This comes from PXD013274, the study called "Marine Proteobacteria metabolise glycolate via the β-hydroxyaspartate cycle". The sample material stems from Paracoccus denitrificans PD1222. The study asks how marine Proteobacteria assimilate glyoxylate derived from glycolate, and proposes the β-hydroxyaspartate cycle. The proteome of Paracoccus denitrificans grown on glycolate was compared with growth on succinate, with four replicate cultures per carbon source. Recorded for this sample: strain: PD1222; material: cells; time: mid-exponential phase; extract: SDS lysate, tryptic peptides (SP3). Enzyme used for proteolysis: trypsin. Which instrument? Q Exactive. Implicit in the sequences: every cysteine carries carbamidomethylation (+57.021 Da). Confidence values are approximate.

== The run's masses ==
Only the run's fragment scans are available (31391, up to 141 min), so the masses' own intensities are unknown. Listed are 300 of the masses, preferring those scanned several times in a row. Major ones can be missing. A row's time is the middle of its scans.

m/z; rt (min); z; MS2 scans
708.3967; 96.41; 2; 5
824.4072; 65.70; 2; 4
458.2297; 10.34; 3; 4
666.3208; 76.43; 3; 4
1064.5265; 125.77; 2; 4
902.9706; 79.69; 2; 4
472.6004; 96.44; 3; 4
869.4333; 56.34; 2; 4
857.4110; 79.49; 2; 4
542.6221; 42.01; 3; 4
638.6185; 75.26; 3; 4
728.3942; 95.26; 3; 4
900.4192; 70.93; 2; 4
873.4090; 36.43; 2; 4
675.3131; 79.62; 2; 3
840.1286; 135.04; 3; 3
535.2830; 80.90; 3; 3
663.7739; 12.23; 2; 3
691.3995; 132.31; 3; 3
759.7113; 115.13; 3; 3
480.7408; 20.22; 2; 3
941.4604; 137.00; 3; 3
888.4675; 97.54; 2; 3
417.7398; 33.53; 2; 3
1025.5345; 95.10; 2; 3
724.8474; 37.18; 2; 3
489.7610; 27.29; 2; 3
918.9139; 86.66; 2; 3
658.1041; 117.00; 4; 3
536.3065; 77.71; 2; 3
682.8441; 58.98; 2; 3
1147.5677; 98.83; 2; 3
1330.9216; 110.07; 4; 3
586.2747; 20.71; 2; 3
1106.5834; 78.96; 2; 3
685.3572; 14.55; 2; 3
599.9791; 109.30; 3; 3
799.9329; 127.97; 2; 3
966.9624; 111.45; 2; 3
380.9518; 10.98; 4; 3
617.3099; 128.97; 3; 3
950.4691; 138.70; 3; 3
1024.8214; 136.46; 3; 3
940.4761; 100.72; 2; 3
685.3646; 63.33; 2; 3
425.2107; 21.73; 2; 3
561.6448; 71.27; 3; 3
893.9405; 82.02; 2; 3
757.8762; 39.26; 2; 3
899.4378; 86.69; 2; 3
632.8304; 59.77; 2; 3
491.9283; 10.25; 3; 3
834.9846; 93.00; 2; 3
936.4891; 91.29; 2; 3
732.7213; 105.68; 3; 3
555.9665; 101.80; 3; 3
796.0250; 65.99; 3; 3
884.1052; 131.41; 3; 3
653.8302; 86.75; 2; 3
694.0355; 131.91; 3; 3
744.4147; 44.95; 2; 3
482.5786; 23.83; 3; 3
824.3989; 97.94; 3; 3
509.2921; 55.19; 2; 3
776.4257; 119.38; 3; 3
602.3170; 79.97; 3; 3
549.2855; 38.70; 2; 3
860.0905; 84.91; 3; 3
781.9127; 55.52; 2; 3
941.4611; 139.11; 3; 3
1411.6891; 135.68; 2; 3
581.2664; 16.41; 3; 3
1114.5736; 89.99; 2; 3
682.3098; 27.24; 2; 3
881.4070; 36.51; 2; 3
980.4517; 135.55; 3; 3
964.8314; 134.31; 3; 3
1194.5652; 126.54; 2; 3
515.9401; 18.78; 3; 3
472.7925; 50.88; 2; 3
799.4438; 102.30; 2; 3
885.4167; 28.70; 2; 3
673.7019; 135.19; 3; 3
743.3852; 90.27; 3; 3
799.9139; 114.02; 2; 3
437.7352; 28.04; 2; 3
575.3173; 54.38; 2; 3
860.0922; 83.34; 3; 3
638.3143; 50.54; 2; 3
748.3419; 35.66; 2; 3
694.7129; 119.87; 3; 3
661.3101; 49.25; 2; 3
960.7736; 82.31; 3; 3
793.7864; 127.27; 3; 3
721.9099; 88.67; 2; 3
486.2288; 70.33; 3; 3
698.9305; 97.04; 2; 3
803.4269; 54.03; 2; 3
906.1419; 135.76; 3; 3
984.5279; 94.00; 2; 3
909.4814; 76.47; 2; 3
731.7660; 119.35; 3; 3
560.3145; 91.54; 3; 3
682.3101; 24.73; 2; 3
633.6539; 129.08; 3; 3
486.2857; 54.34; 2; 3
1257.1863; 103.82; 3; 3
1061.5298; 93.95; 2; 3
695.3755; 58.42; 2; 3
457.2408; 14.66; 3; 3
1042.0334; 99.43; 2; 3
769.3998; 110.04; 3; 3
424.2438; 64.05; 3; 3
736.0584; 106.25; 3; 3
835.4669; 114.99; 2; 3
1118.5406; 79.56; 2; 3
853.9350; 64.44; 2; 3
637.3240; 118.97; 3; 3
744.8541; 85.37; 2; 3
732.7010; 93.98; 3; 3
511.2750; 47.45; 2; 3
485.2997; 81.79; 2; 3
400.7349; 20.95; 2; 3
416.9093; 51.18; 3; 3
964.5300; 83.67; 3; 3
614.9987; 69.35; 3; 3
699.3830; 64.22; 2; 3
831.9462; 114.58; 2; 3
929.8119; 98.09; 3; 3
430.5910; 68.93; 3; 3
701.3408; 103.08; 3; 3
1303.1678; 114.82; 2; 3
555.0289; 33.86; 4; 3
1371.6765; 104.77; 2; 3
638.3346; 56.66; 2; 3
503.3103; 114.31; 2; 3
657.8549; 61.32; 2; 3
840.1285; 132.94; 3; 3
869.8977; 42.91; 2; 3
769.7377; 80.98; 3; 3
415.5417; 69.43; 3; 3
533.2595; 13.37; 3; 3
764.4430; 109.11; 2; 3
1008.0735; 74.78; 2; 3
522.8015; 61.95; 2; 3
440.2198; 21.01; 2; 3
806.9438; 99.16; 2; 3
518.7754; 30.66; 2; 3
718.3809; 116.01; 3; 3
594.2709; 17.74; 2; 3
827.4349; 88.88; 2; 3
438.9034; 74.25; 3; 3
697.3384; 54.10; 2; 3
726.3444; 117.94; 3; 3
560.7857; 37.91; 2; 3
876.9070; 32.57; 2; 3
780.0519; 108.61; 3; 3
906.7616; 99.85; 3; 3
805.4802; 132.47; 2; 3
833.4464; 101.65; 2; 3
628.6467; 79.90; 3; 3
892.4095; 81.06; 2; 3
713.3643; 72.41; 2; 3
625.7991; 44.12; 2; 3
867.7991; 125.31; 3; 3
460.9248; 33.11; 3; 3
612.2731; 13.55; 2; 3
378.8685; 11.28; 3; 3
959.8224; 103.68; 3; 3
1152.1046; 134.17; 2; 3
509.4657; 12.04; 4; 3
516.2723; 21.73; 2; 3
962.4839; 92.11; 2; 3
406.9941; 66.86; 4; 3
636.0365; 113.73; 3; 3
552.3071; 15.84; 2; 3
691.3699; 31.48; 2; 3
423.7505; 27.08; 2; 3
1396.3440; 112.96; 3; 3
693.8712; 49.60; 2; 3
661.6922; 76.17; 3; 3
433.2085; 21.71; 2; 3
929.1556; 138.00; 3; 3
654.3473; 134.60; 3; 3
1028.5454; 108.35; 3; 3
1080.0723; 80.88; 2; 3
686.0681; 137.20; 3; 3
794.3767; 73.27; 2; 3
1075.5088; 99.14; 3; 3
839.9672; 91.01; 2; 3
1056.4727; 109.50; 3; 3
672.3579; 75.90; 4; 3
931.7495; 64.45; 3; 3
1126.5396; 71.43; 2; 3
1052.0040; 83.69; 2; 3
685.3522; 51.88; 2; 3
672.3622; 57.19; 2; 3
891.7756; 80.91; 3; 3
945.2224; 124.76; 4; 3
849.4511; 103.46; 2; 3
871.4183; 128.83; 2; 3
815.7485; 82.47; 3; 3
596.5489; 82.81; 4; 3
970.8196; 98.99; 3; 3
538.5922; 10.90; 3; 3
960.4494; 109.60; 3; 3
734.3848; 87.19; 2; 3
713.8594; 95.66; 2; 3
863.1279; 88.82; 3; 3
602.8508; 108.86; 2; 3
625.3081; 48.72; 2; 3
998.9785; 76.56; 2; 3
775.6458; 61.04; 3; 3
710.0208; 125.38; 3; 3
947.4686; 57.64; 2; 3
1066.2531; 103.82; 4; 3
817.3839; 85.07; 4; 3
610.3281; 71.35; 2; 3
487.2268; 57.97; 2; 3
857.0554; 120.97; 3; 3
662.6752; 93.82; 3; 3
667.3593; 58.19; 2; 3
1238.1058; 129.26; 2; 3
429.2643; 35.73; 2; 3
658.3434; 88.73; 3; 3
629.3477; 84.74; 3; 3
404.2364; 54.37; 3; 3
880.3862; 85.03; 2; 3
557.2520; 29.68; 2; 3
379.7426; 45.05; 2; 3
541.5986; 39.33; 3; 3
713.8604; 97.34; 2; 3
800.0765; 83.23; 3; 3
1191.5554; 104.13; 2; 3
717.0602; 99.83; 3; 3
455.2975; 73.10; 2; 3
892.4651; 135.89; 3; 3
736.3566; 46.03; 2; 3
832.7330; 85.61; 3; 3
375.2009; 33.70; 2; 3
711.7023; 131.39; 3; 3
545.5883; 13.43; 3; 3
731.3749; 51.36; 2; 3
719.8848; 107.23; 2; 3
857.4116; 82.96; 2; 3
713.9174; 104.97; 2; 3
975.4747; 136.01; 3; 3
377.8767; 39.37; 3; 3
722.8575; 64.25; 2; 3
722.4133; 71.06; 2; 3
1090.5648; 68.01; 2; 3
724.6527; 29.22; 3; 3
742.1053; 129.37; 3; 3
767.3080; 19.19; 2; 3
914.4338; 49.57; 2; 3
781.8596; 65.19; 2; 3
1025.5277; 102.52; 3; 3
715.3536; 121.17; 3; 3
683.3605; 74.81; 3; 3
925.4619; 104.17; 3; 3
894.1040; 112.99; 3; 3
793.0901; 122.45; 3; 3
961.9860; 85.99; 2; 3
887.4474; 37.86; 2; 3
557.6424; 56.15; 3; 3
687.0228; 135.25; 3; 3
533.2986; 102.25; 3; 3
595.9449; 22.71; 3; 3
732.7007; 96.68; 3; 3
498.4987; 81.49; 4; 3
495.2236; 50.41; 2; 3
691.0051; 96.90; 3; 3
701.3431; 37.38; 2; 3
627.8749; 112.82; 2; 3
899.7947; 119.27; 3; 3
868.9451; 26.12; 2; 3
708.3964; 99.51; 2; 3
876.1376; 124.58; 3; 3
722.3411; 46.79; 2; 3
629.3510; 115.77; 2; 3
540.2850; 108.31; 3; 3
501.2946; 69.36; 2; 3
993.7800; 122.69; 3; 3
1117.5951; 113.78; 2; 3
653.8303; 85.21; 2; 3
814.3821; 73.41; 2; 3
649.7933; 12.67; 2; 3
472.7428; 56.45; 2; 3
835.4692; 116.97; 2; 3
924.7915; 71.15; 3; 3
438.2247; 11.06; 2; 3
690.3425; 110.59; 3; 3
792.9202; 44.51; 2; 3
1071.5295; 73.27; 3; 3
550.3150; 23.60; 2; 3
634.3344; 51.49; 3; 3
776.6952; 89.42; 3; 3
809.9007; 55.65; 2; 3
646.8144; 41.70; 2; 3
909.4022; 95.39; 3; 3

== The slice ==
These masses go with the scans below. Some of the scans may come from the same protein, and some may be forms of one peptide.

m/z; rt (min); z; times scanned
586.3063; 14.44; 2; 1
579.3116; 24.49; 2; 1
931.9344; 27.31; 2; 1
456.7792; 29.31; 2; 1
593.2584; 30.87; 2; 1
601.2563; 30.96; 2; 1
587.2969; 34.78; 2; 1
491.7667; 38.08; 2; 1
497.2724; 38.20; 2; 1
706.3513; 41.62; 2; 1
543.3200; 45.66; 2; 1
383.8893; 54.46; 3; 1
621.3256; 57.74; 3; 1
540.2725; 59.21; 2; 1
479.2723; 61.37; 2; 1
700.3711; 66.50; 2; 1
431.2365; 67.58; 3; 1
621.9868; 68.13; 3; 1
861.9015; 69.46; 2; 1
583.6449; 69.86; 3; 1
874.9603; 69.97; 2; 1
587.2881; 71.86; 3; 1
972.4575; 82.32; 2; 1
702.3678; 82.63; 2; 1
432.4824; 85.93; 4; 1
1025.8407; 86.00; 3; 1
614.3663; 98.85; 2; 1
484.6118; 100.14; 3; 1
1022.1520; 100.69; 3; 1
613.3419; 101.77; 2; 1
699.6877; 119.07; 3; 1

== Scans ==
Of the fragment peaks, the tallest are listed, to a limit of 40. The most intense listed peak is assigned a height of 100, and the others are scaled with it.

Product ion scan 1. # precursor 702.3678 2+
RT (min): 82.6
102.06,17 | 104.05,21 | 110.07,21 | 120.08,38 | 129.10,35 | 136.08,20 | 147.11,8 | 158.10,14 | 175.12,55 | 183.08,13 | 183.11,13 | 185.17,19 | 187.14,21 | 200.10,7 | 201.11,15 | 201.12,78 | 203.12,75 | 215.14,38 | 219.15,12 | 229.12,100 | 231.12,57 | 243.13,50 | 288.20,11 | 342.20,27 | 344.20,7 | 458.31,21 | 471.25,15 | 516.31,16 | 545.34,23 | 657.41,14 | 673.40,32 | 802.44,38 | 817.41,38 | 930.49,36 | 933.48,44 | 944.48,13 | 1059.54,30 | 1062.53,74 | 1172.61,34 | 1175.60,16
Matched peaks:
175.12 y1 +R
288.20 y2 +L
458.31 y4 +GI
545.34 y5 +S
673.40 y6 +Q
802.44 y7 +E
933.48 y8 +M
1062.53 y9 +E
1175.60 y10 +I
229.12 b2 +DL
342.20 b3 +I
471.25 b4 +E
201.12 a2
215.14 internal IE-CO
243.13 internal IE
102.06 E immonium
104.05 M immonium
First choice: DLIEMEQSGILR
Probability: 0.90

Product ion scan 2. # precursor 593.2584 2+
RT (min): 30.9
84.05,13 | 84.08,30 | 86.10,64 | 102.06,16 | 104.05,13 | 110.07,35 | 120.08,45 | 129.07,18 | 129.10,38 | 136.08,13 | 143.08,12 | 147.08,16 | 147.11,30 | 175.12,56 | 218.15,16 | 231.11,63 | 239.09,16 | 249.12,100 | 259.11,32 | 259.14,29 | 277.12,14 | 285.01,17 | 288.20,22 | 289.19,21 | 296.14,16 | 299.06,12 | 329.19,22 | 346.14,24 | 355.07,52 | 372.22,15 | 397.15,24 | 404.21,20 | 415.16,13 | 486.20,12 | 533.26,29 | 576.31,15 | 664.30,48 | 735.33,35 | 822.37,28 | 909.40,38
Matched peaks:
147.11 y1 +K
218.15 y2 +A
289.19 y3 +A
404.21 y4 +D
533.26 y5 +E
664.30 y6 +M
735.33 y7 +A
822.37 y8 +S
909.40 y9 +S
277.12 b2 +EF
129.10 y1-H2O
259.11 b2-H2O
346.14 b3-H2O
102.06 a1
249.12 a2
143.08 internal AA
84.05 E-H2O immonium
84.08 K-NH3 immonium
104.05 M immonium
120.08 F immonium
First choice: EFSSAMEDAAK
Probability: 0.99

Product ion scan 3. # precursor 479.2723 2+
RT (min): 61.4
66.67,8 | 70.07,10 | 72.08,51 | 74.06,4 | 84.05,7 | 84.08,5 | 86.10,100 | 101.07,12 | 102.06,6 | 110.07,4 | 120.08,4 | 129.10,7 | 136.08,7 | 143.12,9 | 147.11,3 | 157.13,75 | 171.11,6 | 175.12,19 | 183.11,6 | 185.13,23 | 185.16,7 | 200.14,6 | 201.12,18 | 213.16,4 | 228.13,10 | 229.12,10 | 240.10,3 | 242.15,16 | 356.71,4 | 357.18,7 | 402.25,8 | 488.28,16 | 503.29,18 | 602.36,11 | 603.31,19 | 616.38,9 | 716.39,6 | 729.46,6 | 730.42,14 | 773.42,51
Matched peaks:
175.12 y1 +R
488.28 y4 +ALE
603.31 y5 +D
716.39 y6 +L
773.42 y7 +G
185.13 b2 +AL
242.15 b3 +G
157.13 a2
143.12 internal LG-CO
171.11 internal LG
201.12 internal LD-CO
229.12 internal LD
357.18 internal GLDA
84.05 E-H2O immonium
86.10 L/I immonium
102.06 E immonium
First choice: ALGLDALER
Probability: 0.99

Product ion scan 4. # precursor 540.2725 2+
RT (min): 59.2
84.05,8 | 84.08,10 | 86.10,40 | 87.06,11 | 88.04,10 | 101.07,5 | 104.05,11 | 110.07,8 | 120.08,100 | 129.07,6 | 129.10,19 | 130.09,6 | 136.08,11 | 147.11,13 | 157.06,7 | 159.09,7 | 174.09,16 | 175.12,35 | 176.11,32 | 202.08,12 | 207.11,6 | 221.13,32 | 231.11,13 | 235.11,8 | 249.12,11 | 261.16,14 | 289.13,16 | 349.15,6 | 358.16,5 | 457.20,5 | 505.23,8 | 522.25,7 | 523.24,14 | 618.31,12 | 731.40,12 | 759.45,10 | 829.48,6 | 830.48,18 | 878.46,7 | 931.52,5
Matched peaks:
147.11 y1 +K
261.16 y2 +N
618.31 y5 +DEI
731.40 y6 +L
878.46 y7 +F
202.08 b2 +NS
349.15 b3 +F
129.10 y1-H2O
130.09 y1-NH3
87.06 a1
174.09 a2
207.11 internal SF-CO
235.11 internal SF
358.16 internal LDE
505.23 internal FLDE
84.05 E-H2O immonium
84.08 K-NH3 immonium
86.10 L/I immonium
88.04 D immonium
120.08 F immonium
First choice: NSFLDEINK
Probability: 0.99

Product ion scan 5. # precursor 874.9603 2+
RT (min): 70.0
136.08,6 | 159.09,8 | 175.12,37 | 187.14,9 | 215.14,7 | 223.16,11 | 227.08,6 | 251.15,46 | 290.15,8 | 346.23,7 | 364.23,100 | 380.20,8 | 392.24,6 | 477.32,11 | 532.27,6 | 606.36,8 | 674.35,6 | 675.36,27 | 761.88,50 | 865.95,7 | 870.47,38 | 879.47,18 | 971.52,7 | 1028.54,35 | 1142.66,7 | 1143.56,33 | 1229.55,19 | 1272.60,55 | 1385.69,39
Matched peaks:
175.12 y1 +R
290.15 y2 +D
532.27 y4 +LE
870.47 y7 +PIQ
971.52 y8 +T
1028.54 y9 +G
1143.56 y10 +D
1272.60 y11 +E
1385.69 y12 +L
761.88 y13 2+ +H
364.23 b3 +LLH
477.32 b4 +L
606.36 b5 +E
879.47 b8 +DGT
346.23 b3-H2O
865.95 precursor-H2O 2+
223.16 internal LH-CO
251.15 internal LH
380.20 internal HLE
First choice: LLHLEDGTPIQLEDR
Probability: 0.99

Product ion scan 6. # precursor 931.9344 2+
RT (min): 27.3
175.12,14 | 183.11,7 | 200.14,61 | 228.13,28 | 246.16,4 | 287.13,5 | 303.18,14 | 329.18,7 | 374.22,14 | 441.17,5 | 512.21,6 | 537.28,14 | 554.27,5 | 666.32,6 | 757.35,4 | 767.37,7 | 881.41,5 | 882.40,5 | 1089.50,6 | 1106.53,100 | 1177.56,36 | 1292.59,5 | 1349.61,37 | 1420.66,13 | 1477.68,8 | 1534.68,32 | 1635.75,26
Matched peaks:
175.12 y1 +R
246.16 y2 +A
303.18 y3 +G
374.22 y4 +A
537.28 y5 +Y
666.32 y6 +E
767.37 y7 +T
881.41 y8 +N
1106.53 y10 +PQ
1177.56 y11 +A
1292.59 y12 +D
1349.61 y13 +G
1420.66 y14 +A
1477.68 y15 +G
1534.68 y16 +G
1635.75 y17 +T
228.13 b2 +NI
329.18 b3 +T
757.35 b9
1089.50 y10-NH3
554.27 b7-NH3
200.14 a2
287.13 internal TGGA
882.40 y8 13C
First choice: NITGGAGDAPQNTEYAGAR
Probability: 0.99

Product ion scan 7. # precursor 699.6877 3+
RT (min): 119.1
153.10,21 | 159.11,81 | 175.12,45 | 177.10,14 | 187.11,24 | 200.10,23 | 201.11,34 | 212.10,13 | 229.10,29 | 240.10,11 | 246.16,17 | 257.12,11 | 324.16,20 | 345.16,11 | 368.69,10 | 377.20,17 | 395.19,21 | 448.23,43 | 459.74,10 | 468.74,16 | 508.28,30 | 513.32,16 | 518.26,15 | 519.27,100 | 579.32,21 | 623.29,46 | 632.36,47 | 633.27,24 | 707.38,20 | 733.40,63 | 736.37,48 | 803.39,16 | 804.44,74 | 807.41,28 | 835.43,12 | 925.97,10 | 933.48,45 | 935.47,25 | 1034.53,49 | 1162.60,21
Matched peaks:
175.12 y1 +R
246.16 y2 +A
377.20 y3 +M
448.23 y4 +A
519.27 y5 +A
632.36 y6 +L
733.40 y7 +T
804.44 y8 +A
933.48 y9 +E
1034.53 y10 +T
1162.60 y11 +Q
229.10 b2 +PM
623.29 b6
736.37 b7 +L
807.41 b8 +A
935.47 b9 +Q
925.97 y18-H2O 2+
201.11 a2
200.10 internal AQ
257.12 internal QQ
324.16 internal PPE
395.19 internal PPEA
508.28 internal PPEAL
579.32 internal PPEALA
First choice: PMPPEALAQQTEATLAAMAR
Probability: 0.90

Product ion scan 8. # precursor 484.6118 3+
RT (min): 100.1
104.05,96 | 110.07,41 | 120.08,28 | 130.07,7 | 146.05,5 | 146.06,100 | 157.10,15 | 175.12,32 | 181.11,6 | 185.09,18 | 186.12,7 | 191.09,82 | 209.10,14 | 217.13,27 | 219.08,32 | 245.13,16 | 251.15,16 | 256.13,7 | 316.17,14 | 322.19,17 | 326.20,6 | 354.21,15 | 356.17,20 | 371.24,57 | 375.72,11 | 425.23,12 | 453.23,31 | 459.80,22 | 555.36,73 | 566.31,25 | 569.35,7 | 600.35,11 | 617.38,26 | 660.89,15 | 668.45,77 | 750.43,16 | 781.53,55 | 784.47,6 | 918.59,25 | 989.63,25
Matched peaks:
175.12 y1 +R
371.24 y3 +PV
186.12 y3 2+
555.36 y5 +AL
668.45 y6 +L
781.53 y7 +L
918.59 y8 +H
459.80 y8 2+
989.63 y9 +A
617.38 y11 2+ +PF
660.89 y12 2+ +S
219.08 b2 +MS
354.21 y3-NH3
191.09 a2
157.10 internal SP-CO
181.11 internal AH-CO
185.09 internal SP
209.10 internal AH
217.13 internal PF-CO
245.13 internal PF
251.15 internal HL
316.17 internal PFA
322.19 internal AHL
356.17 internal FAH
453.23 internal PFAH
566.31 internal PFAHL
104.05 M immonium
110.07 H immonium
120.08 F immonium
First choice: MSPFAHLLALPVR
Probability: 0.99

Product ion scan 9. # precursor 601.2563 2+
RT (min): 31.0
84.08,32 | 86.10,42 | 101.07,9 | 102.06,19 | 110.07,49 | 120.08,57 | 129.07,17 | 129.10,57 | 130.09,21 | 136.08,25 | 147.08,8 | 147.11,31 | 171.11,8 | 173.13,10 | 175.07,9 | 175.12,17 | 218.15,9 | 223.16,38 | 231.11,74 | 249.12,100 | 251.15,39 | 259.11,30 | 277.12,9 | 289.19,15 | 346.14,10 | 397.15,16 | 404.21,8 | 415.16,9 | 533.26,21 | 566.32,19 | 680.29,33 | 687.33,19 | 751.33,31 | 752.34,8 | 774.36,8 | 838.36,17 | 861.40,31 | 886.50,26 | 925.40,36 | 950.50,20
Against scan 2, the neutral mass is about 16.00 Da heavier. Shared peaks include scan 2's b2, y1, y2, y3, y4 and y5. Shifted by that mass: that scan's y6 to 680.29, y7 to 751.33, y8 to 838.36, y9 to 925.40.
Matched peaks:
147.11 y1 +K
218.15 y2 +A
289.19 y3 +A
404.21 y4 +D
533.26 y5 +E
680.29 y6 +M(ox)
751.33 y7 +A
838.36 y8 +S
925.40 y9 +S
277.12 b2 +EF
129.10 y1-H2O
130.09 y1-NH3
687.33 y7-CH4SO
774.36 y8-CH4SO
861.40 y9-CH4SO
259.11 b2-H2O
346.14 b3-H2O
102.06 a1
249.12 a2
147.08 internal SS-CO
175.07 internal SS
84.08 K-NH3 immonium
120.08 F immonium
First choice: EFSSAM(ox)EDAAK
Probability: 0.99

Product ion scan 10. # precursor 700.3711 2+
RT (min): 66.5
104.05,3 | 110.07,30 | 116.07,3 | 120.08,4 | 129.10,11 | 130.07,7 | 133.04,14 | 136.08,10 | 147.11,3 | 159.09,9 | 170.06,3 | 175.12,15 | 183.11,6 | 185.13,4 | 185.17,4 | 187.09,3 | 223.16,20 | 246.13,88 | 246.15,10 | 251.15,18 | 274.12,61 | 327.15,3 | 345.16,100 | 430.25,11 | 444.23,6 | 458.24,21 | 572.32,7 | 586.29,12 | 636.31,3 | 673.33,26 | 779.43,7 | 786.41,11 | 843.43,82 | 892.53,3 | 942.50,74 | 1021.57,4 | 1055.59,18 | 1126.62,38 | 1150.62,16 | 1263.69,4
Matched peaks:
175.12 y1 +R
246.15 y2 +A
586.29 y5 +PNE
673.33 y6 +S
786.41 y7 +L
843.43 y8 +G
942.50 y9 +V
1055.59 y10 +I
1126.62 y11 +A
274.12 b2 +CI
345.16 b3 +A
458.24 b4 +I
327.15 b3-H2O
133.04 a1
246.13 a2
430.25 a4
185.13 internal IA
First choice: CIAIVGLSPNEAR
Probability: 0.90

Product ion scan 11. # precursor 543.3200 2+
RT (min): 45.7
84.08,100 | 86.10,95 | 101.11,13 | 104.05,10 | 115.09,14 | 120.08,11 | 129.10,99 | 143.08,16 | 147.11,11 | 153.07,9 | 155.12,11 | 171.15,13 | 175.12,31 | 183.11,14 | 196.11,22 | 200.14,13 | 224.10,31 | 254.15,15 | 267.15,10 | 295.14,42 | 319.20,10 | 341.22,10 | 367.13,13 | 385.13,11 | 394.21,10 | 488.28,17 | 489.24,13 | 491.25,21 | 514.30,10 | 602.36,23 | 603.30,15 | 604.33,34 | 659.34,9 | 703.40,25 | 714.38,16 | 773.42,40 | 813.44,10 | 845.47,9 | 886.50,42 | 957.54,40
Compared with scan 3, the neutral mass is about 128.10 Da heavier. The peaks in common include that scan's y1, y4 and y7.
Matched peaks:
175.12 y1 +R
488.28 y4 +ALE
773.42 y7 +GLD
886.50 y8 +L
957.54 y9 +A
200.14 b2 +KA
183.11 b2-NH3
101.11 a1
84.08 K-NH3 immonium
86.10 L/I immonium
First choice: KALGLDALER
Probability: 0.99

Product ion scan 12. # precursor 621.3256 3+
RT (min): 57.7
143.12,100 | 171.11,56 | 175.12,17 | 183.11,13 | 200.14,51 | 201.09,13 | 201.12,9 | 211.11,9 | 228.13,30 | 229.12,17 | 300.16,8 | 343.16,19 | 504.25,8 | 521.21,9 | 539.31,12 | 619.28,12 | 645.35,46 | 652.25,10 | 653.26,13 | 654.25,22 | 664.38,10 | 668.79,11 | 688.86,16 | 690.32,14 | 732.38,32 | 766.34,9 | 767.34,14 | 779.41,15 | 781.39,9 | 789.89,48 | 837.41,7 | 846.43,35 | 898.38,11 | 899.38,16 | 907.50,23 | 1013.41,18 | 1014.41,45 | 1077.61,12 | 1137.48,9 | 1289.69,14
Matched peaks:
175.12 y1 +R
664.38 y5
779.41 y6 +D
907.50 y7 +K
1077.61 y9 +GI
539.31 y9 2+
1289.69 y11 +PD
645.35 y11 2+
688.86 y12 2+ +S
732.38 y13 2+ +S
789.89 y14 2+ +D
846.43 y15 2+ +I
171.11 b2 +AV
781.39 y14-NH3 2+
143.12 a2
201.12 internal ID-CO
229.12 internal ID
First choice: AVIDSSPDGIKDNVLYR
Probability: 0.99

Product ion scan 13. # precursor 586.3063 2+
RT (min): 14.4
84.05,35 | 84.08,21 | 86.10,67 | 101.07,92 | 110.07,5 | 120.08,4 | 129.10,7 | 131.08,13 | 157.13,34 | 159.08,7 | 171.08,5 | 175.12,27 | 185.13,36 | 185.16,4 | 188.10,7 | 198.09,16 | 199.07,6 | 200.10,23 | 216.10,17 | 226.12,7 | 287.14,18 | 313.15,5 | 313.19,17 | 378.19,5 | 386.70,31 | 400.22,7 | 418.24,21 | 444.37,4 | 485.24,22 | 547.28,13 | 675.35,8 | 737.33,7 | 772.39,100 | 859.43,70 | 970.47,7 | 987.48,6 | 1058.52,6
Matched peaks:
175.12 y1 +R
418.24 y4 +SGV
547.28 y5 +E
675.35 y6 +Q
772.39 y7 +P
386.70 y7 2+
859.43 y8 +S
987.48 y9 +Q
1058.52 y10 +A
185.13 b2 +LA
313.19 b3 +Q
400.22 b4 +S
378.19 y7-NH3 2+
970.47 y9-NH3
485.24 y9-H2O 2+
157.13 a2
188.10 internal QS-CO
198.09 internal QS-H2O
200.10 internal AQ
216.10 internal QS
226.12 internal PQ
287.14 internal AQS
84.05 E-H2O immonium
86.10 L/I immonium
101.07 Q immonium
First choice: LAQSPQESGVR
Probability: 0.99

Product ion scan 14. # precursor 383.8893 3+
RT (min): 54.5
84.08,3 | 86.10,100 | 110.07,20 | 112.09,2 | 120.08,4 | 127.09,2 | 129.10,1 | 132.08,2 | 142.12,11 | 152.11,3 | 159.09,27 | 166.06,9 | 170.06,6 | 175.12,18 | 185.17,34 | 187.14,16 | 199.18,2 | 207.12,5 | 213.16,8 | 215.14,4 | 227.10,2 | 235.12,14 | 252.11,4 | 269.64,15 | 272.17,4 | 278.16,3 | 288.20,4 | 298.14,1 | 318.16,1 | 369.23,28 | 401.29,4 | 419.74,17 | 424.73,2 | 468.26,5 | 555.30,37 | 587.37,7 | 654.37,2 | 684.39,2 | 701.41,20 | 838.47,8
Matched peaks:
175.12 y1 +R
288.20 y2 +L
401.29 y3 +L
587.37 y4 +W
701.41 y5 +N
838.47 y6 +H
419.74 y6 2+
468.26 y7 2+ +P
215.14 b2 +IT
684.39 y5-NH3
187.14 a2
207.12 internal PH-CO
235.12 internal PH
252.11 internal HN
86.10 L/I immonium
110.07 H immonium
112.09 R-NH3 immonium
159.09 W immonium
First choice: ITPHNWLLR
Probability: 0.99

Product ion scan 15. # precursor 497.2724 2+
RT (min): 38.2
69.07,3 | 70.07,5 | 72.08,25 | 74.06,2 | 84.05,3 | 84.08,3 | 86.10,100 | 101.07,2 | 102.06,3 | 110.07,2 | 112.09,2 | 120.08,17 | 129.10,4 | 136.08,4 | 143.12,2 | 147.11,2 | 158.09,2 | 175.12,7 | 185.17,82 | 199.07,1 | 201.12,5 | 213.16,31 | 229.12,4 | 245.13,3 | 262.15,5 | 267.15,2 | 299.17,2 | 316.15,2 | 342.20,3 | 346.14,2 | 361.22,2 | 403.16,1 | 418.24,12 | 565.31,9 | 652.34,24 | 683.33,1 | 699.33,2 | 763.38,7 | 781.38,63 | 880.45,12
Matched peaks:
175.12 y1 +R
262.15 y2 +S
361.22 y3 +V
418.24 y4 +G
565.31 y5 +F
652.34 y6 +S
781.38 y7 +E
880.45 y8 +V
213.16 b2 +IV
342.20 b3 +E
158.09 y1-NH3
245.13 y2-NH3
763.38 y7-H2O
185.17 a2
201.12 internal VE-CO
229.12 internal VE
316.15 internal VES
72.08 V immonium
84.05 E-H2O immonium
86.10 L/I immonium
102.06 E immonium
112.09 R-NH3 immonium
120.08 F immonium
First choice: IVESFGVSR
Probability: 0.99

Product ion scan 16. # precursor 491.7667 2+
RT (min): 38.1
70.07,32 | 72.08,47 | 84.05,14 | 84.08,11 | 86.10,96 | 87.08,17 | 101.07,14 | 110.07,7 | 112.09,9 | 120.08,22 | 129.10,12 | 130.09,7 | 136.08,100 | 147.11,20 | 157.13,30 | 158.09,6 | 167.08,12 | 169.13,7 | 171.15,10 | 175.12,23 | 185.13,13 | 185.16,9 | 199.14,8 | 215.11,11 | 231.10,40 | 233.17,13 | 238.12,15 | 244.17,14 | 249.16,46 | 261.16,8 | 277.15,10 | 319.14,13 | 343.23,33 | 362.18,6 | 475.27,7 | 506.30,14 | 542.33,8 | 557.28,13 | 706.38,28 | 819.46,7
Matched peaks:
147.11 y1 +K
343.23 y3 +PV
506.30 y4 +Y
706.38 y6 +AE
819.46 y7 +L
277.15 b2 +YL
129.10 y1-H2O
130.09 y1-NH3
249.16 a2
157.13 internal LA-CO
185.13 internal LA
70.07 P immonium
72.08 V immonium
84.05 E-H2O immonium
84.08 K-NH3 immonium
86.10 L/I immonium
136.08 Y immonium
First choice: YLAEYPVK
Probability: 0.99

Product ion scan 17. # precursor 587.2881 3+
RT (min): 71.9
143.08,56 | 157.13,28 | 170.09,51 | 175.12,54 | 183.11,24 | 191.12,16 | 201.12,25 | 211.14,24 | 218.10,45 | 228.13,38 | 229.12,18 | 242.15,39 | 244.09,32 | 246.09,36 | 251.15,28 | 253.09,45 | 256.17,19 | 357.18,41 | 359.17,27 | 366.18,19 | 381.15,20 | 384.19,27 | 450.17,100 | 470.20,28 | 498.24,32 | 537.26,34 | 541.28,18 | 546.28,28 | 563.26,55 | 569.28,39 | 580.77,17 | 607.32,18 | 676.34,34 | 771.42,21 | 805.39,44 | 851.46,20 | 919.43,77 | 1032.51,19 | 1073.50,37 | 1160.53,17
Matched peaks:
175.12 y1 +R
546.28 y4 +FHS
1073.50 y9
537.26 y9 2+
1160.53 y10 +S
580.77 y10 2+
246.09 b2 +NM
359.17 b3 +L
470.20 b4-NH3
218.10 a2
First choice: NMLQLSPDDTVFHSR
Probability: 0.90

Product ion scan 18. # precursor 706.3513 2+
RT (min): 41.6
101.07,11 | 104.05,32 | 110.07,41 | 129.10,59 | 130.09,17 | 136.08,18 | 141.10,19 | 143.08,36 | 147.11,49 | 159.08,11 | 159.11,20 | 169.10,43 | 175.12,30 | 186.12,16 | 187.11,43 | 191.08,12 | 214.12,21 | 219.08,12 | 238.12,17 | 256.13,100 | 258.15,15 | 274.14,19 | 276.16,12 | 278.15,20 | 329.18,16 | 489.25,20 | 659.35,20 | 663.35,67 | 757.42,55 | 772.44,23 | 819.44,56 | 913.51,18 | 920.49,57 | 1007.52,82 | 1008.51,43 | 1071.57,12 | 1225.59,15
Matched peaks:
147.11 y1 +K
278.15 y2 +M
663.35 y6
819.44 y8 +GV
920.49 y9 +T
1007.52 y10 +S
1225.59 y12 +SM
187.11 b2 +VS
274.14 b3 +S
129.10 y1-H2O
130.09 y1-NH3
169.10 b2-H2O
256.13 b3-H2O
159.11 a2
159.08 internal TG
191.08 internal SM-CO
219.08 internal SM
258.15 internal TGV
101.07 Q immonium
104.05 M immonium
First choice: VSSMSTGVSGQIMK
Probability: 0.99

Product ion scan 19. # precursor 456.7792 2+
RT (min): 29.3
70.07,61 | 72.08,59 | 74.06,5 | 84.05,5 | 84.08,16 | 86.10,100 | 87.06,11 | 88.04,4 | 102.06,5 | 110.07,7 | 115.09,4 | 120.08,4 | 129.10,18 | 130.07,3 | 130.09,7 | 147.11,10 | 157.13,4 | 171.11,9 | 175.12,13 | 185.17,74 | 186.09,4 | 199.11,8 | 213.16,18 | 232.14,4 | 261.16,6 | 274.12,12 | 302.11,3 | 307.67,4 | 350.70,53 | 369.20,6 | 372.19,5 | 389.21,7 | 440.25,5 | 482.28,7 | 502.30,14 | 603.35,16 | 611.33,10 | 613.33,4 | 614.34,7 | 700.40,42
Matched peaks:
147.11 y1 +K
261.16 y3 +GG
389.21 y4 +Q
502.30 y5 +L
603.35 y6 +T
700.40 y7 +P
350.70 y7 2+
213.16 b2 +IV
129.10 y1-H2O
130.09 y1-NH3
372.19 y4-NH3
185.17 a2
171.11 internal PT-CO
186.09 internal QG
199.11 internal PT
440.25 internal PTLQ
70.07 P immonium
72.08 V immonium
74.06 T immonium
84.05 Q-NH3 immonium
84.08 K-NH3 immonium
86.10 L/I immonium
First choice: IVPTLQGGK
Probability: 0.99

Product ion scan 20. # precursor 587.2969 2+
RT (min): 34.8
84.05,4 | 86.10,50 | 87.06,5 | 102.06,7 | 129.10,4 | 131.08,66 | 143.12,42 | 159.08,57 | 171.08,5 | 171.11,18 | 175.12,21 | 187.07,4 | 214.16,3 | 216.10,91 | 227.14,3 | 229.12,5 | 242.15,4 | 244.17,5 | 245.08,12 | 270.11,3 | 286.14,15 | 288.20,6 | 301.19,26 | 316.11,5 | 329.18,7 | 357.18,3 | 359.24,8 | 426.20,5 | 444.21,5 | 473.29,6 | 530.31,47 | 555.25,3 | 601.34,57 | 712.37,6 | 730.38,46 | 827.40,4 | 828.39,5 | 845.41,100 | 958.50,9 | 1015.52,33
Matched peaks:
175.12 y1 +R
288.20 y2 +L
359.24 y3 +A
473.29 y4 +N
530.31 y5 +G
601.34 y6 +A
730.38 y7 +E
845.41 y8 +D
958.50 y9 +L
1015.52 y10 +G
159.08 b2 +SA
216.10 b3 +G
329.18 b4 +L
444.21 b5 +D
712.37 y7-H2O
827.40 y8-H2O
828.39 y8-NH3
426.20 b5-H2O
555.25 b6-H2O
131.08 a2
301.19 a4
143.12 internal GL-CO
171.11 internal GL
229.12 internal LD
242.15 internal AGL
245.08 internal DE
286.14 internal GLD
316.11 internal DEA
357.18 internal AGLD
84.05 E-H2O immonium
86.10 L/I immonium
87.06 N immonium
102.06 E immonium
First choice: SAGLDEAGNALR
Probability: 0.99

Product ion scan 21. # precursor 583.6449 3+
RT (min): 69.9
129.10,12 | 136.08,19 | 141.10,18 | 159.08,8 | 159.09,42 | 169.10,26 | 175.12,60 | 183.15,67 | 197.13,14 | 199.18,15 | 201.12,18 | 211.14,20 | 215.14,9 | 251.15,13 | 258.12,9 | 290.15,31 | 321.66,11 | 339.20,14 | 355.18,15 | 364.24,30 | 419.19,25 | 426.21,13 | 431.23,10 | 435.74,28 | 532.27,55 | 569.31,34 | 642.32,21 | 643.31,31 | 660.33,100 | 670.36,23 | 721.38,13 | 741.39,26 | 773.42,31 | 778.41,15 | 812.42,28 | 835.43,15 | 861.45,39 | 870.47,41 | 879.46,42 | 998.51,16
Same neutral mass as scan 5, in a different charge state and at about the same time. The peaks in common include scan 5's b3, b8, y1, y2, y4 and y7.
Matched peaks:
175.12 y1 +R
290.15 y2 +D
419.19 y3 +E
532.27 y4 +L
660.33 y5 +Q
773.42 y6 +I
870.47 y7 +P
435.74 y7 2+
364.24 b3 +LLH
721.38 b6 +LED
778.41 b7 +G
879.46 b8 +T
258.12 y4-NH3 2+
642.32 y5-H2O
643.31 y5-NH3
321.66 y5-H2O 2+
861.45 b8-H2O
431.23 b8-H2O 2+
199.18 a2
159.08 internal GT
183.15 internal PI-CO
211.14 internal PI
251.15 internal LH
339.20 internal PIQ
First choice: LLHLEDGTPIQLEDR
Probability: 0.99

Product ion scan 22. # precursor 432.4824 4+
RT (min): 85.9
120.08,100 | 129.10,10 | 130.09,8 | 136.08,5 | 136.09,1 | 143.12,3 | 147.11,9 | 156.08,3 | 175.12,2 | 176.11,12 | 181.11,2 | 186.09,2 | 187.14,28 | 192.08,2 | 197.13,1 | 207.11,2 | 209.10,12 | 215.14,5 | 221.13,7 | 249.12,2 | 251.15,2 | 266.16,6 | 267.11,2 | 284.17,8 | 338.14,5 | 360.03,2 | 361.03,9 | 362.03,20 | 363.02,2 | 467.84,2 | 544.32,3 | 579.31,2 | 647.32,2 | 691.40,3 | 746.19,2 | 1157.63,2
Matched peaks:
147.11 y1 +K
284.17 y2 +H
544.32 y4 +FL
691.40 y5 +F
1157.63 y9
579.31 y9 2+
249.12 b2 +FT
129.10 y1-H2O
130.09 y1-NH3
266.16 y2-H2O
221.13 a2
181.11 internal AH-CO
187.14 internal TI-CO
197.13 internal TI-H2O
209.10 internal AH
215.14 internal TI
251.15 internal LH
267.11 internal HE
338.14 internal AHE
120.08 F immonium
First choice: FTIAHELSHFFLHK
Probability: 0.90

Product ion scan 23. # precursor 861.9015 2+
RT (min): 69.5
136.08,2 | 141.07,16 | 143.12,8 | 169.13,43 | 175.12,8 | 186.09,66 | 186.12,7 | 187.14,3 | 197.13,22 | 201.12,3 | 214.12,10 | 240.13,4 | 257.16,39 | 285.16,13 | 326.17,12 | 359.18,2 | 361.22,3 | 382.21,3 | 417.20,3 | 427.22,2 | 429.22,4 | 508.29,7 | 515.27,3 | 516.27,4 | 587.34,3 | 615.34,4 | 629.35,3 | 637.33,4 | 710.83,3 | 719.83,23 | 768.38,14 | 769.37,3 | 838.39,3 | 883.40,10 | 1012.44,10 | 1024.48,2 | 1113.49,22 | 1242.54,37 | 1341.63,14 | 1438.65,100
Matched peaks:
175.12 y1 +R
361.22 y3 +SV
508.29 y4 +F
637.33 y5 +E
768.38 y6 +M
883.40 y7 +D
1012.44 y8 +E
1113.49 y9 +T
1242.54 y10 +E
1438.65 y12 +PV
719.83 y12 2+
769.37 y13 2+ +V
186.09 b3 +GGA
285.16 b4 +V
382.21 b5 +P
257.16 y2-NH3
710.83 y12-H2O 2+
169.13 internal VP-CO
197.13 internal VP
326.17 internal PVE
First choice: GGAVPVETEDMEFSVR
Probability: 0.99

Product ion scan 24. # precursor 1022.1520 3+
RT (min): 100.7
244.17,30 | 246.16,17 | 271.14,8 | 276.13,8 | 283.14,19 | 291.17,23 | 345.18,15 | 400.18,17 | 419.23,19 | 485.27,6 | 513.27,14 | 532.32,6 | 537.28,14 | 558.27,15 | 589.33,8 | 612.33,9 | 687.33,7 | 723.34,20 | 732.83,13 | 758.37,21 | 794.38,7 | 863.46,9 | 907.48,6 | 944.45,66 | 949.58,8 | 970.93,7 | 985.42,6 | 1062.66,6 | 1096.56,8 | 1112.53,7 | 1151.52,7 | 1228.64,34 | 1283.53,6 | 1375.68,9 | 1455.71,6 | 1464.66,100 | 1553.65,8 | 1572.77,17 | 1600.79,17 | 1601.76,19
Matched peaks:
537.28 y5
723.34 y7 +GE
794.38 y8 +A
907.48 y9 +L
1151.52 y11 +ED
1464.66 y14 +PSE
732.83 y14 2+
758.37 b6
944.45 b7 +W
1112.53 b9 +PA
687.33 b11 2+ +NF
1600.79 b13 +QV
276.13 internal FQ
283.14 internal PAN
558.27 internal PANFQ
First choice: RIETEEWPANFQVPSEEDLAGEFGASR
Probability: 0.90

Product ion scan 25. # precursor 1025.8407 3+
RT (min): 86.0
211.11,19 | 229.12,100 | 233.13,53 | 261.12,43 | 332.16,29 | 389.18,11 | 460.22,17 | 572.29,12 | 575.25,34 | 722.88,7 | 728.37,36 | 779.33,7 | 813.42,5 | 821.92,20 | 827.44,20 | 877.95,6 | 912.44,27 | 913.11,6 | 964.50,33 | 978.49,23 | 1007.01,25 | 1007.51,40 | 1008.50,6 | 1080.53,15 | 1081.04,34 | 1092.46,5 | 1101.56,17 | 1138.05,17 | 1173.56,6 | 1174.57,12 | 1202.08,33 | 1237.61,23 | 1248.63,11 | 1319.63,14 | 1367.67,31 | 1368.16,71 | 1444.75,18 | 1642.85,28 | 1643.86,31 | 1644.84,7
Matched peaks:
572.29 y4
728.37 y6 +GV
827.44 y7 +V
964.50 y8 +H
1101.56 y9 +H
1248.63 y10 +F
1444.75 y12 +PV
722.88 y12 2+
1642.85 y14 +PT
821.92 y14 2+
978.49 y17 2+ +PSE
1007.01 y18 2+ +G
1080.53 y19 2+ +F
1138.05 y20 2+ +D
1173.56 y21 2+ +A
1202.08 y22 2+ +G
1237.61 y23 2+ +A
1367.67 y25 2+ +PY
229.12 b2 +EV
1174.57 b22 2+
813.42 y14-NH3 2+
877.95 y15-NH3 2+
211.11 b2-H2O
233.13 internal PY-CO
261.12 internal PY
332.16 internal PYA
389.18 internal PYAG
460.22 internal PYAGA
575.25 internal PYAGAD
1007.51 y18 2+ 13C
1081.04 y19 2+ 13C
1643.86 y14 13C
First choice: EVIPYAGADFGPSEPTPVFHHVGVYAYR
Probability: 0.90

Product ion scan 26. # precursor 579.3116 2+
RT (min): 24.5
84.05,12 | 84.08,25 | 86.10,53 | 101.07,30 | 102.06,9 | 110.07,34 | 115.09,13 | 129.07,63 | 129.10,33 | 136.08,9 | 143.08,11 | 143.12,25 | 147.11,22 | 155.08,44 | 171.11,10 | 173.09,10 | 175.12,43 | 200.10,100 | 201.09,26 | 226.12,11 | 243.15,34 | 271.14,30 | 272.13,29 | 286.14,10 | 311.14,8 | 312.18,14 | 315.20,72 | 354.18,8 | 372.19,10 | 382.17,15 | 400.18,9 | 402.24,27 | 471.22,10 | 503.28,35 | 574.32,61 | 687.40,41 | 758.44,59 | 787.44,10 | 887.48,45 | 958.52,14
Matched peaks:
147.11 y1 +K
315.20 y3 +PA
402.24 y4 +S
503.28 y5 +T
574.32 y6 +A
687.40 y7 +L
758.44 y8 +A
887.48 y9 +E
958.52 y10 +A
129.07 b2 +AG
200.10 b3 +A
271.14 b4 +A
400.18 b5 +E
471.22 b6 +A
129.10 y1-H2O
382.17 b5-H2O
101.07 a2
243.15 a4
372.19 a5
115.09 internal AA-CO
143.08 internal AA
155.08 internal AT-H2O
173.09 internal AT
201.09 internal AE
272.13 internal AAE
286.14 internal TSP
84.05 E-H2O immonium
84.08 K-NH3 immonium
86.10 L/I immonium
102.06 E immonium
First choice: AGAAEALATSPAK
Probability: 0.99

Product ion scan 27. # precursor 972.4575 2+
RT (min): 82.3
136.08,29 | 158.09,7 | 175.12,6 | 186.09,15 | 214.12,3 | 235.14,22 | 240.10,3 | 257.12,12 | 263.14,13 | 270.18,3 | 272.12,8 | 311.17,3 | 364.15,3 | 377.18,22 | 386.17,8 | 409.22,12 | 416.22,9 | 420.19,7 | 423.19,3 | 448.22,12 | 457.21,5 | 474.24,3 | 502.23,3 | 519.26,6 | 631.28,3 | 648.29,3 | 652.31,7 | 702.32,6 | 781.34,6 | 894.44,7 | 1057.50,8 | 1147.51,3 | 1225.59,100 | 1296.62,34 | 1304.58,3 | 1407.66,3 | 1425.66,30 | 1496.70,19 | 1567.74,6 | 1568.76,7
Matched peaks:
175.12 y1 +R
409.22 y3 +FS
652.31 y5 +QD
781.34 y6 +E
894.44 y7 +L
1057.50 y8 +Y
1225.59 y10 +PA
1296.62 y11 +A
1425.66 y12 +E
1496.70 y13 +A
1567.74 y14 +A
263.14 b2 +YV
377.18 b3 +N
448.22 b4 +A
519.26 b5 +A
158.09 y1-NH3
1407.66 y12-H2O
502.23 b5-NH3
631.28 b6-NH3
702.32 b7-NH3
235.14 a2
186.09 internal NA
214.12 internal VN
257.12 internal NAA
272.12 internal AAE
386.17 internal NAAE
136.08 Y immonium
First choice: YVNAAEAPAYLEQDFSR
Probability: 0.99

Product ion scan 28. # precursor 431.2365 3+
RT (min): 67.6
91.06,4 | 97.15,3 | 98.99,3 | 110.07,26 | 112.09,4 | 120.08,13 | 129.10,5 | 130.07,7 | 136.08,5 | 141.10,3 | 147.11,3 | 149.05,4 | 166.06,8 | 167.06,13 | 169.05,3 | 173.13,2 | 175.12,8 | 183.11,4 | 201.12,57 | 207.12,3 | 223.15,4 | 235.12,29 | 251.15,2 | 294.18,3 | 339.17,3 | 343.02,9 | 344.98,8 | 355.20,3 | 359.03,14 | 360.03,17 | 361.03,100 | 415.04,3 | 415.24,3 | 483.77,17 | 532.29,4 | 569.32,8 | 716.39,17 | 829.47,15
Matched peaks:
175.12 y1 +R
569.32 y5
716.39 y6 +F
829.47 y7 +L
415.24 y7 2+
483.77 y8 2+ +H
532.29 y9 2+ +P
201.12 a2
110.07 H immonium
112.09 R-NH3 immonium
120.08 F immonium
First choice: DLPHLFHSLGR
Probability: 0.99

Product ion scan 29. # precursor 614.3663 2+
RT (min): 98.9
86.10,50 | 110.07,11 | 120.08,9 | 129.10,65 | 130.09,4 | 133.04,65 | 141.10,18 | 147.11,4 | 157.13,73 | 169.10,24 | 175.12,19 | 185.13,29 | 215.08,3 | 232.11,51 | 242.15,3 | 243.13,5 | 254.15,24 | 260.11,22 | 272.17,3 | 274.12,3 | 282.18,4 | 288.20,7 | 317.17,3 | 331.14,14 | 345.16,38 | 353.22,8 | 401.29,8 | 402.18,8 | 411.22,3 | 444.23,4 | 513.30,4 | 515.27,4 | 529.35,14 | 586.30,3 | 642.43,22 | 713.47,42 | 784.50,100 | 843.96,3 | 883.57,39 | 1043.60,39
Matched peaks:
175.12 y1 +R
288.20 y2 +L
401.29 y3 +L
529.35 y4 +Q
642.43 y5 +L
713.47 y6 +A
784.50 y7 +A
883.57 y8 +V
1043.60 y9 +C
185.13 b2 +AI
345.16 b3 +C
444.23 b4 +V
515.27 b5 +A
586.30 b6 +A
157.13 a2
317.17 a3
232.11 internal CV-CO
242.15 internal LQ
260.11 internal CV
274.12 internal IC
331.14 internal CVA
402.18 internal CVAA
86.10 L/I immonium
133.04 C(cam) immonium
First choice: AICVAALQLLR
Probability: 0.99

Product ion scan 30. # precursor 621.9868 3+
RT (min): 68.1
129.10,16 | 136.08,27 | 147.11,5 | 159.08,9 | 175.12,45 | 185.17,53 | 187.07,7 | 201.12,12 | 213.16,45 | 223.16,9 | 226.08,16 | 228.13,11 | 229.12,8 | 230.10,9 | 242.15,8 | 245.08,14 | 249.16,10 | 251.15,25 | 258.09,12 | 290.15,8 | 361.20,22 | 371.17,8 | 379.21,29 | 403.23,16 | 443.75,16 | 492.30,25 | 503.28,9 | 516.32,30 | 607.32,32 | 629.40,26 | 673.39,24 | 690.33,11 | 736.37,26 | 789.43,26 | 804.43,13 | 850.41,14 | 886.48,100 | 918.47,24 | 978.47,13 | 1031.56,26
Matched peaks:
175.12 y1 +R
290.15 y2 +D
403.23 y3 +L
516.32 y4 +L
629.40 y5 +L
789.43 y6 +C
886.48 y7 +P
443.75 y7 2+
251.15 b2 +HL
379.21 b3 +Q
492.30 b4 +I
607.32 b5 +D
736.37 b6 +E
850.41 b7 +N
978.47 b8 +Q
361.20 b3-H2O
223.16 a2
201.12 internal ID-CO
229.12 internal ID
230.10 internal PC-CO
242.15 internal LQ
245.08 internal DE
258.09 internal PC
371.17 internal PCL
First choice: HLQIDENQPCLLLDR
Probability: 0.99

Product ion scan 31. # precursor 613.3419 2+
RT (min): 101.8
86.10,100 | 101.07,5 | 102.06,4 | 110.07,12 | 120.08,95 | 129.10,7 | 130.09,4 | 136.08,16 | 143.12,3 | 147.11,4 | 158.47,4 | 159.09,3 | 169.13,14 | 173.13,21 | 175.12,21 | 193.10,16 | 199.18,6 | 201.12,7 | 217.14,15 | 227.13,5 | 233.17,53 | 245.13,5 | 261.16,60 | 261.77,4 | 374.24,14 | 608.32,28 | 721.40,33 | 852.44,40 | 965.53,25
Matched peaks:
175.12 y1 +R
608.32 y5
721.40 y6 +L
852.44 y7 +M
965.53 y8 +I
261.16 b2 +FL
374.24 b3 +I
233.17 a2
217.14 internal IM-CO
245.13 internal IM
86.10 L/I immonium
120.08 F immonium
136.08 Y immonium
First choice: FLIMLGNYVR
Probability: 0.99

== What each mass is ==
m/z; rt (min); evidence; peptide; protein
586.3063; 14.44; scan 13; LAQSPQESGVR; Transcriptional regulator, DeoR family (A1BBT1)
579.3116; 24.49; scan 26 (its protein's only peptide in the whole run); AGAAEALATSPAK; Precorrin methylase (A1B532) (rests on one peptide)
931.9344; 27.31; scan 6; NITGGAGDAPQNTEYAGAR; Binding-protein-dependent transport systems inner membrane component (A1B309)
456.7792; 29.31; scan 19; IVPTLQGGK; Histidine utilization repressor (A1BBV6)
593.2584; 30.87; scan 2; EFSSAMEDAAK; Twin-arginine translocation protein, TatB subunit (A1B0H5)
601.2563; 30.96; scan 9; EFSSAM(ox)EDAAK; Twin-arginine translocation protein, TatB subunit (A1B0H5)
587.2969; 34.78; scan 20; SAGLDEAGNALR; Twin-arginine translocation protein, TatB subunit (A1B0H5)
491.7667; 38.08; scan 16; YLAEYPVK; IrrE N-terminal-like domain-containing protein (A1AZ63)
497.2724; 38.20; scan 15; IVESFGVSR; Transcriptional regulator, DeoR family (A1BBT1)
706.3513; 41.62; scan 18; VSSMSTGVSGQIMK; IrrE N-terminal-like domain-containing protein (A1AZ63)
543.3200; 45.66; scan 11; KALGLDALER; Twin-arginine translocation protein, TatB subunit (A1B0H5)
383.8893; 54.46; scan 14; ITPHNWLLR; Histidine utilization repressor (A1BBV6)
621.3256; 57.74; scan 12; AVIDSSPDGIKDNVLYR; IrrE N-terminal-like domain-containing protein (A1AZ63)
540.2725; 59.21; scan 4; NSFLDEINK; Binding-protein-dependent transport systems inner membrane component (A1B309)
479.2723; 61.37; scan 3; ALGLDALER; Twin-arginine translocation protein, TatB subunit (A1B0H5)
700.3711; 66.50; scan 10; CIAIVGLSPNEAR; -
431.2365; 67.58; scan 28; DLPHLFHSLGR; Twin-arginine translocation protein, TatB subunit (A1B0H5)
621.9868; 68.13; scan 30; HLQIDENQPCLLLDR; Histidine utilization repressor (A1BBV6)
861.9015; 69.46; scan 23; GGAVPVETEDMEFSVR; Transcriptional regulator, DeoR family (A1BBT1)
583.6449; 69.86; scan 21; LLHLEDGTPIQLEDR; Histidine utilization repressor (A1BBV6)
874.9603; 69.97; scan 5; LLHLEDGTPIQLEDR; Histidine utilization repressor (A1BBV6)
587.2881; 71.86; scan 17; NMLQLSPDDTVFHSR; Histidine utilization repressor (A1BBV6)
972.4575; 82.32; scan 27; YVNAAEAPAYLEQDFSR; Histidine utilization repressor (A1BBV6)
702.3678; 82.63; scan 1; DLIEMEQSGILR; Transcriptional regulator, DeoR family (A1BBT1)
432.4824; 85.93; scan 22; FTIAHELSHFFLHK; IrrE N-terminal-like domain-containing protein (A1AZ63)
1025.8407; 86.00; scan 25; EVIPYAGADFGPSEPTPVFHHVGVYAYR; -
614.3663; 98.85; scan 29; AICVAALQLLR; Transcriptional regulator, DeoR family (A1BBT1)
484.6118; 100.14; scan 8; MSPFAHLLALPVR; Pden_0874
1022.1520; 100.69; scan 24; RIETEEWPANFQVPSEEDLAGEFGASR; Histidine utilization repressor (A1BBV6)
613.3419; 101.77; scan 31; FLIMLGNYVR; Binding-protein-dependent transport systems inner membrane component (A1B309)
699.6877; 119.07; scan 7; PMPPEALAQQTEATLAAMAR; -

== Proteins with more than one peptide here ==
- Scans 1, 13, 15, 23 and 29: 5 peptides of Transcriptional regulator, DeoR family (Pden_4915, A1BBT1). These scans cover residues 25-33, 39-50, 54-69, 79-89 and 131-141 of its 260 residues.
- Scans 2, 3, 9, 11, 20 and 28: 5 peptides of Twin-arginine translocation protein, TatB subunit (Pden_0908, A1B0H5). These scans cover residues 24-34, 45-67 and 76-85 of its 167 residues.
- Scans 4, 6 and 31: 3 peptides of Binding-protein-dependent transport systems inner membrane component (Pden_1806, A1B309). These scans cover residues 51-69, 116-125 and 262-270 of its 379 residues.
- Scans 5, 14, 17, 19, 21, 24, 27 and 30: 7 peptides of Histidine utilization repressor (Pden_4940, A1BBV6). These scans cover residues 22-48, 118-173, 196-210 and 244-252 of its 254 residues.
- Scans 12, 16, 18 and 22: 4 peptides of IrrE N-terminal-like domain-containing protein (Pden_0443, A1AZ63). These scans cover residues 20-27, 41-54 and 74-104 of its 170 residues.